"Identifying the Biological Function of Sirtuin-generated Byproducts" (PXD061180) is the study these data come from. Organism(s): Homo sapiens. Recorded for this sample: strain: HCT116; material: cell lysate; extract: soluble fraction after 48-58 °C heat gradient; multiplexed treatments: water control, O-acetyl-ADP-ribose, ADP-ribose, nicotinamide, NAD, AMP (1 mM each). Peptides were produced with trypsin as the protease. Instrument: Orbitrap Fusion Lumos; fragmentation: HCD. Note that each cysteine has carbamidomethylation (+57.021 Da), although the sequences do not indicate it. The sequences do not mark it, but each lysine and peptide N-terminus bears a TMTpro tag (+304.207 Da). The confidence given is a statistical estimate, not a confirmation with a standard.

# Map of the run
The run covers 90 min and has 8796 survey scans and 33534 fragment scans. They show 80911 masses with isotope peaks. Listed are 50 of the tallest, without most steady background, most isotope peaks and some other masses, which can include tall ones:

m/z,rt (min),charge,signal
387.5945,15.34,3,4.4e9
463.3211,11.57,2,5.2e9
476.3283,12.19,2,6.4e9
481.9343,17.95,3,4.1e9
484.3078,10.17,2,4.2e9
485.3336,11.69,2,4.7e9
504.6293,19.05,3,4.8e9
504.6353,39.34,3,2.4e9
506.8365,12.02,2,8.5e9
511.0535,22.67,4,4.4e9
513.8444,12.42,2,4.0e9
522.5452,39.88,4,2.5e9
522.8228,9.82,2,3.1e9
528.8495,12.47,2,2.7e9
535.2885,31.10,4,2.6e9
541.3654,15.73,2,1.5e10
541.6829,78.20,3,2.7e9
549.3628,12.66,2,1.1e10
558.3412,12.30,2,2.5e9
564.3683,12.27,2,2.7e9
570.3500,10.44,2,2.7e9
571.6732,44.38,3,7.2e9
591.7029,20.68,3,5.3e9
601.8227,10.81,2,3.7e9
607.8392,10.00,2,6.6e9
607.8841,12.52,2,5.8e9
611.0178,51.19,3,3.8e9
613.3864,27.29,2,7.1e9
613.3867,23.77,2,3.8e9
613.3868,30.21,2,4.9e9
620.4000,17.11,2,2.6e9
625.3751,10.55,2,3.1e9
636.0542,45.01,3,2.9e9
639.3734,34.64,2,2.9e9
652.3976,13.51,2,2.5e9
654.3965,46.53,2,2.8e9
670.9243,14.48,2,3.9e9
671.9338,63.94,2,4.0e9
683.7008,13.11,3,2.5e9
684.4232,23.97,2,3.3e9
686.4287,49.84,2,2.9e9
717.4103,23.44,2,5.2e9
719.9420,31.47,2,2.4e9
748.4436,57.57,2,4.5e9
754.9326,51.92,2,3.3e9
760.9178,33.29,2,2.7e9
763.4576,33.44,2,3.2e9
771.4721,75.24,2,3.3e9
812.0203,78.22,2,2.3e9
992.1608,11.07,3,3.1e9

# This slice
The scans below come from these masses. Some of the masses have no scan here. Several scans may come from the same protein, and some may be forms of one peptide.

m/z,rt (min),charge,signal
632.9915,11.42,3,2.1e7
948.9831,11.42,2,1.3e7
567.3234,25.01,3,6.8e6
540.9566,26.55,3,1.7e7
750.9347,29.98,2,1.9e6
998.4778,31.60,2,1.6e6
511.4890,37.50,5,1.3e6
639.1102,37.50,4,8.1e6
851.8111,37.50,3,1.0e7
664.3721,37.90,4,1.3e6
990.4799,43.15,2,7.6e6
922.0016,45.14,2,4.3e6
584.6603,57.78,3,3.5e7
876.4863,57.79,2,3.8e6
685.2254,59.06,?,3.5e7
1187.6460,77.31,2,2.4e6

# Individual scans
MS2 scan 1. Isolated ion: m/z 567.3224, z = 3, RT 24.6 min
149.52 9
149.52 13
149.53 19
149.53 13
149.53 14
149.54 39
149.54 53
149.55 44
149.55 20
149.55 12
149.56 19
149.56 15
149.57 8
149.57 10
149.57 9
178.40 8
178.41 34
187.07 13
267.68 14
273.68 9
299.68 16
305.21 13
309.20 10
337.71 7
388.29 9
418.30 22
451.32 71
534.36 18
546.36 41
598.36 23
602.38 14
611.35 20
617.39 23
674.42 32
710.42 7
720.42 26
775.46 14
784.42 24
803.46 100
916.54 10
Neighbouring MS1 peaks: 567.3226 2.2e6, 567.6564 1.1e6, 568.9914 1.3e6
Suggested sequence: IQAGEIGEM[+15.9949]K, probability 0.99
Peak identities: [(187.07, "int GE"), (267.68, "y_2-64^2"), (299.68, "y_2^2"), (305.21, "whole tag"), (418.30, "b_1"), (451.32, "y_1"), (534.36, "y_2-64"), (546.36, "b_2"), (598.36, "y_2"), (617.39, "b_3"), (674.42, "b_4"), (720.42, "y_4-64"), (775.46, "a_5"), (784.42, "y_4"), (803.46, "b_5"), (916.54, "b_6")]

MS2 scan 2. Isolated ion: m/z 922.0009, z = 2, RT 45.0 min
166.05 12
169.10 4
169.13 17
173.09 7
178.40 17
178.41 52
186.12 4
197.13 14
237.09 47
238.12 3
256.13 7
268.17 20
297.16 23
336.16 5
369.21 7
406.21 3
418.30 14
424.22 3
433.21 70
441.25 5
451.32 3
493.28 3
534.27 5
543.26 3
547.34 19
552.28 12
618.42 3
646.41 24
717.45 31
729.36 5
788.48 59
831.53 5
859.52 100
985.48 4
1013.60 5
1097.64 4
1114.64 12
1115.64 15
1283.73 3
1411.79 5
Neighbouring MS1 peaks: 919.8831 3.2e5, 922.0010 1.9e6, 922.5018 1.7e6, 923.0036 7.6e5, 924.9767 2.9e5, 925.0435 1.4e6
Suggested sequence: LEVAAAPGTPAQPVAM[+15.9949], probability 0.99
Peak identities: [(166.05, "y_1"), (169.10, "int AP"), (169.13, "int PV-28"), (173.09, "y_2-64"), (197.13, "int PV"), (237.09, "y_2"), (238.12, "int PGT-18"), (256.13, "int PGT"), (268.17, "int PVA"), (297.16, "int PAQ"), (336.16, "y_3"), (369.21, "y_4-64"), (418.30, "b_1"), (424.22, "int PGTPA"), (433.21, "y_4"), (493.28, "int PAQPV"), (547.34, "b_2"), (552.28, "int PGTPAQ"), (618.42, "a_3"), (646.41, "b_3"), (717.45, "b_4"), (729.36, "y_7"), (788.48, "b_5"), (831.53, "a_6"), (859.52, "b_6"), (1013.60, "b_8"), (1114.64, "b_9"), (1115.64, "b_9 iso1")]

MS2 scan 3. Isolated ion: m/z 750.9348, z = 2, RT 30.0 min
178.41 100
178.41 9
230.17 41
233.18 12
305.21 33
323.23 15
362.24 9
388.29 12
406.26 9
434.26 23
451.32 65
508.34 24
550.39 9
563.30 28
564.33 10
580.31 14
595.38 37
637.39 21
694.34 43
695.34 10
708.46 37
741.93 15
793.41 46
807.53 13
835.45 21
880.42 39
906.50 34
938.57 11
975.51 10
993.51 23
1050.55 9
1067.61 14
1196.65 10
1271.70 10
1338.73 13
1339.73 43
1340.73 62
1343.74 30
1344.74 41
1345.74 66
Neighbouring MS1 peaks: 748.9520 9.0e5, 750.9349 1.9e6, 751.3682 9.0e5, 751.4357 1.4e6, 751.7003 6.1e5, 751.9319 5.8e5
Suggested sequence: EEMVLSGK, probability 0.99
Peak identities: [(305.21, "whole tag"), (406.26, "a_1"), (434.26, "b_1"), (451.32, "y_1"), (508.34, "y_2"), (563.30, "b_2"), (595.38, "y_3"), (694.34, "b_3"), (708.46, "y_4"), (741.93, "precursor-18^2"), (793.41, "b_4"), (807.53, "y_5"), (906.50, "b_5"), (938.57, "y_6"), (975.51, "b_6-18"), (1050.55, "b_7"), (1067.61, "y_7")]

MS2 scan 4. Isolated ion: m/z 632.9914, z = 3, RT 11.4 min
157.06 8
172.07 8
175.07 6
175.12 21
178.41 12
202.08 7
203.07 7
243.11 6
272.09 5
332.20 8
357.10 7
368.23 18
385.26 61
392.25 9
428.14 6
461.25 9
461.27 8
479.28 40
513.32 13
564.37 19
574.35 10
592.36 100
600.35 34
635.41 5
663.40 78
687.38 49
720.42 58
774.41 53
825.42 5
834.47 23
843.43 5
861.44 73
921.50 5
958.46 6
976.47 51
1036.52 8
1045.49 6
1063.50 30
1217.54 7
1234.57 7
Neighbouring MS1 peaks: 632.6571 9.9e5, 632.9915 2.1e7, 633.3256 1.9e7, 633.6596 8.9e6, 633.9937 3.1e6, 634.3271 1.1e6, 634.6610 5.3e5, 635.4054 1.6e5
Suggested sequence: SSLAGNSDSSSSQPLR, probability 0.99
Peak identities: [(157.06, "int SS-18"), (172.07, "int GN"), (175.07, "int SS"), (175.12, "y_1"), (202.08, "int NS"), (203.07, "int SD"), (243.11, "int AGN"), (368.23, "y_3-17"), (385.26, "y_3"), (392.25, "b_1"), (461.27, "b_2-18"), (479.28, "b_2"), (513.32, "y_4"), (564.37, "a_3"), (574.35, "b_3-18"), (592.36, "b_3"), (600.35, "y_5"), (635.41, "a_4"), (663.40, "b_4"), (687.38, "y_6"), (720.42, "b_5"), (774.41, "y_7"), (834.47, "b_6"), (843.43, "y_8-18"), (861.44, "y_8"), (921.50, "b_7"), (958.46, "y_9-18"), (976.47, "y_9"), (1036.52, "b_8"), (1045.49, "y_10-18"), (1063.50, "y_10"), (1217.54, "y_12-17"), (1234.57, "y_12")]

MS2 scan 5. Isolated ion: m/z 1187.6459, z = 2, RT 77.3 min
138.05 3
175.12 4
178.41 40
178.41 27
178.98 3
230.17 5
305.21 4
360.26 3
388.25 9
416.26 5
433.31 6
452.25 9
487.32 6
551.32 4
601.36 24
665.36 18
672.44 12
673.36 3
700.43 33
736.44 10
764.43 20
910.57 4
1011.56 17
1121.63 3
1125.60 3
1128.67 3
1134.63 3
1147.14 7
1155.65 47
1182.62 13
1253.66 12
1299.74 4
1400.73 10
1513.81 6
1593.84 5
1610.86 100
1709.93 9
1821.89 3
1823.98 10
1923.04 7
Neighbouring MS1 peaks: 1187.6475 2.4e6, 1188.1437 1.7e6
Suggested sequence: M[+15.9949]VNVPLFAGNPQLQEQLR, probability 0.99
Peak identities: [(175.12, "y_1"), (305.21, "whole tag"), (416.26, "y_3"), (452.25, "b_1"), (487.32, "b_2-64"), (551.32, "b_2"), (601.36, "b_3-64"), (665.36, "b_3"), (673.36, "y_5"), (700.43, "b_4-64"), (736.44, "a_4"), (764.43, "b_4"), (910.57, "b_6-64"), (1011.56, "y_8"), (1121.63, "b_7"), (1125.60, "y_9"), (1128.67, "b_8-64"), (1155.65, "precursor-64^2"), (1182.62, "y_10"), (1253.66, "y_11"), (1299.74, "b_10-64"), (1400.73, "y_12"), (1513.81, "y_13"), (1593.84, "y_14-17"), (1610.86, "y_14"), (1709.93, "y_15"), (1823.98, "y_16"), (1923.04, "y_17")]

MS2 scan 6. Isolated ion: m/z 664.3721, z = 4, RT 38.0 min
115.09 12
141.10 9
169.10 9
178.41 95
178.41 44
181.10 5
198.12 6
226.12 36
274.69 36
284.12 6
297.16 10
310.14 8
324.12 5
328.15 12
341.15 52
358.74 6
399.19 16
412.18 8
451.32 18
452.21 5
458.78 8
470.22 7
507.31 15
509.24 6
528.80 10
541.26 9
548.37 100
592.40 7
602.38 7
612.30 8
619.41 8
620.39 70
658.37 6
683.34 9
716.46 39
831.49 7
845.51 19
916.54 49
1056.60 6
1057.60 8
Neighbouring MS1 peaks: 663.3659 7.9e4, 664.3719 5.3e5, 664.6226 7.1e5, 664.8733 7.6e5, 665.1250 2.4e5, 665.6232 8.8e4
Suggested sequence: TTLPQAPTEAAAAAPQDPAPK, probability 0.99
Peak identities: [(141.10, "int AP-28"), (169.10, "int AP"), (198.12, "int PQ-28"), (226.12, "int PQ"), (274.69, "y_2^2"), (284.12, "int DPA"), (297.16, "int PQA"), (310.14, "int PTE-18"), (328.15, "int PTE"), (341.15, "int PQD"), (358.74, "y_4^2"), (399.19, "int APTE"), (412.18, "int APQD"), (451.32, "y_1"), (470.22, "int PTEAA"), (507.31, "b_2"), (509.24, "int PQDPA"), (528.80, "y_7^2"), (541.26, "int PTEAAA"), (548.37, "y_2"), (592.40, "a_3"), (602.38, "b_3-18"), (619.41, "y_3"), (620.39, "b_3"), (716.46, "y_4"), (831.49, "y_5"), (845.51, "b_5"), (916.54, "b_6"), (1056.60, "y_7"), (1057.60, "y_7 iso1")]

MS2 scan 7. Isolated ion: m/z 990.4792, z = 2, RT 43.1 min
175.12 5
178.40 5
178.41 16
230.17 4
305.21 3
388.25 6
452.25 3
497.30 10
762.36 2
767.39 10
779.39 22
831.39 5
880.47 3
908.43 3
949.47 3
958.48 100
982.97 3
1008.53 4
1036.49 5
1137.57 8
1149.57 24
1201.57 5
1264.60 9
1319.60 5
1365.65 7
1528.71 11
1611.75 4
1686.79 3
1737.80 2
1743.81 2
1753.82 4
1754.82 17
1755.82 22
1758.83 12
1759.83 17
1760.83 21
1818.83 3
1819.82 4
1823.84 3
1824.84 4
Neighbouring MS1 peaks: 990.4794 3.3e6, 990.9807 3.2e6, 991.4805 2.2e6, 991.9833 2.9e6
Suggested sequence: M[+15.9949]YTDIQEPMFSAAR, probability 0.99
Peak identities: [(175.12, "y_1"), (305.21, "whole tag"), (452.25, "b_1"), (762.36, "y_7-17"), (767.39, "b_4-64"), (779.39, "y_7"), (831.39, "b_4"), (880.47, "b_5-64"), (908.43, "y_8"), (958.48, "precursor-64^2"), (1008.53, "b_6-64"), (1036.49, "y_9"), (1137.57, "b_7-64"), (1149.57, "y_10"), (1201.57, "b_7"), (1264.60, "y_11"), (1365.65, "y_12"), (1528.71, "y_13")]

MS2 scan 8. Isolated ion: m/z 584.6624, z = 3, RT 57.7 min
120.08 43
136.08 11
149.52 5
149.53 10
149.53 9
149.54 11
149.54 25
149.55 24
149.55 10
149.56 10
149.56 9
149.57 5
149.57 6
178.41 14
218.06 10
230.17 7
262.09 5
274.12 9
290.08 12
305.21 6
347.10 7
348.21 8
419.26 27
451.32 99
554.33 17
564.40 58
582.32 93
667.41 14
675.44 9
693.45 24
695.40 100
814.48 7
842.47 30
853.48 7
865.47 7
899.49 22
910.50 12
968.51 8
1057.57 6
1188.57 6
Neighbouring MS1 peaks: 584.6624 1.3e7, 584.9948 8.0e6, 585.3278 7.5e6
Suggested sequence: NYLFGCELK, probability 0.99
Peak identities: [(120.08, "immonium F"), (136.08, "immonium Y"), (218.06, "int GC"), (262.09, "int CE-28"), (290.08, "int CE"), (305.21, "whole tag"), (347.10, "int GCE"), (419.26, "b_1"), (451.32, "y_1"), (554.33, "a_2"), (564.40, "y_2"), (582.32, "b_2"), (667.41, "a_3"), (675.44, "y_3-18"), (693.45, "y_3"), (695.40, "b_3"), (814.48, "a_4"), (842.47, "b_4"), (853.48, "y_4"), (899.49, "b_5"), (910.50, "y_5"), (1057.57, "y_6"), (1188.57, "b_7")]

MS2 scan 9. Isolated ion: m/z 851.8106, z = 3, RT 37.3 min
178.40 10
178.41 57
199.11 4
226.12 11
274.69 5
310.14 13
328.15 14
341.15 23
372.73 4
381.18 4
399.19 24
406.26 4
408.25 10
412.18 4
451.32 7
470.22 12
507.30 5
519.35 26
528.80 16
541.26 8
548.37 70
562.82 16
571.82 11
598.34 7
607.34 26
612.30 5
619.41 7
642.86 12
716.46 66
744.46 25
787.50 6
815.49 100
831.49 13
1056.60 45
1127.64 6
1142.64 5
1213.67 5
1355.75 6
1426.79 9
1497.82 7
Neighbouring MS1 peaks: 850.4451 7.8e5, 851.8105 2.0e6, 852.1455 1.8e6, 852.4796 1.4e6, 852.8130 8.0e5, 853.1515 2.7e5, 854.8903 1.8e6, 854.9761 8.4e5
Compared with scan 6, the neutral mass is about 101.05 Da lighter. Shared peaks include that scan's y_1, y_2, y_2^2, y_3, y_4, y_5, y_7 and y_7^2. Moved by the same mass: that scan's b_2 to 406.26 (b_1 here), b_3 to 519.35 (b_2 here), b_5 to 744.46 (b_4 here), b_6 to 815.49 (b_5 here).
Suggested sequence: TLPQAPTEAAAAAPQDPAPK, probability 0.99
Peak identities: [(199.11, "int PT"), (226.12, "int PQ"), (274.69, "y_2^2"), (310.14, "int PTE-18"), (328.15, "int PTE"), (341.15, "int PQD"), (381.18, "int DPAP"), (399.19, "int APTE"), (406.26, "b_1"), (412.18, "int APQD"), (451.32, "y_1"), (470.22, "int PTEAA"), (519.35, "b_2"), (528.80, "y_7^2"), (541.26, "int PTEAAA"), (548.37, "y_2"), (619.41, "y_3"), (716.46, "y_4"), (744.46, "b_4"), (787.50, "a_5"), (815.49, "b_5"), (831.49, "y_5"), (1056.60, "y_7"), (1127.64, "y_8"), (1142.64, "b_8"), (1213.67, "b_9"), (1355.75, "b_11"), (1426.79, "b_12"), (1497.82, "b_13")]

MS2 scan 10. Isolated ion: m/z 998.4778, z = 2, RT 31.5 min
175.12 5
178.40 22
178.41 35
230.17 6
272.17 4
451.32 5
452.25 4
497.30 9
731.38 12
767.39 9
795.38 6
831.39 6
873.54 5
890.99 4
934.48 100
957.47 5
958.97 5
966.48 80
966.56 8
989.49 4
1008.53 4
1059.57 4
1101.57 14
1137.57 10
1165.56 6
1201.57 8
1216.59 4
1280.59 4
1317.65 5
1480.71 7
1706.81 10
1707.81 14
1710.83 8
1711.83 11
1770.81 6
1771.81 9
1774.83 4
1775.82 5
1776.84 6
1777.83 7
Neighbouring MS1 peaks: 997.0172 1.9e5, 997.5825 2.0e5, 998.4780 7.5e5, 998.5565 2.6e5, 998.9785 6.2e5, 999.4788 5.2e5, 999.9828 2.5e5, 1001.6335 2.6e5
Compared with scan 7, this peptide measures about 16.00 Da heavier. Recurring here: that scan's b_1, b_4, b_7 and y_1. Shifted by that mass: scan 7's y_7 to 795.38, y_10 to 1165.56, y_11 to 1280.59.
Suggested sequence: M[+15.9949]YTDIQEPM[+15.9949]FSAAR, probability 0.90
Peak identities: [(175.12, "y_1"), (452.25, "b_1"), (731.38, "y_7-64"), (767.39, "b_4-64"), (795.38, "y_7"), (831.39, "b_4"), (966.48, "precursor-64^2"), (1008.53, "b_6-64"), (1101.57, "y_10-64"), (1137.57, "b_7-64"), (1165.56, "y_10"), (1201.57, "b_7"), (1216.59, "y_11-64"), (1280.59, "y_11"), (1317.65, "y_12-64"), (1480.71, "y_13-64")]

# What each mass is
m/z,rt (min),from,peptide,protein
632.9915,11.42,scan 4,SSLAGNSDSSSSQPLR,UBQLN4
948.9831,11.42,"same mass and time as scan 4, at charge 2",SSLAGNSDSSSSQPLR,UBQLN4
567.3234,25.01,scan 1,IQAGEIGEM[+15.9949]K,YBX3
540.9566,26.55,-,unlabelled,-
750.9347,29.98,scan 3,EEMVLSGK,ACTR6
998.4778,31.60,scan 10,M[+15.9949]YTDIQEPM[+15.9949]FSAAR,UBQLN4
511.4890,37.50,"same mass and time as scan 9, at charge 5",TLPQAPTEAAAAAPQDPAPK,YBX3
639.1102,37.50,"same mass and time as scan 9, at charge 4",TLPQAPTEAAAAAPQDPAPK,YBX3
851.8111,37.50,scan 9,TLPQAPTEAAAAAPQDPAPK,YBX3
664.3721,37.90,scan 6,TTLPQAPTEAAAAAPQDPAPK,YBX3
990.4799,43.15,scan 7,M[+15.9949]YTDIQEPMFSAAR,UBQLN4
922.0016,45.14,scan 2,LEVAAAPGTPAQPVAM[+15.9949],COMMD4
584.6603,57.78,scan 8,NYLFGCELK,NPM1
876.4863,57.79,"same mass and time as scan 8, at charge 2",NYLFGCELK,NPM1
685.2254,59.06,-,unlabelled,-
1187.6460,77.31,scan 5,M[+15.9949]VNVPLFAGNPQLQEQLR,UBQLN4

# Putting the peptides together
- Scans 1, 6 and 9: 3 peptides of Y-box-binding protein 3 (YBX3, P16989). These scans cover residues 13-33 and 259-268 of its 372 residues.
- Scans 4, 5, 7 and 10: 3 peptides of Ubiquilin-4 (UBQLN4, Q9NRR5). These scans cover residues 285-298, 307-322 and 424-441 of its 601 residues.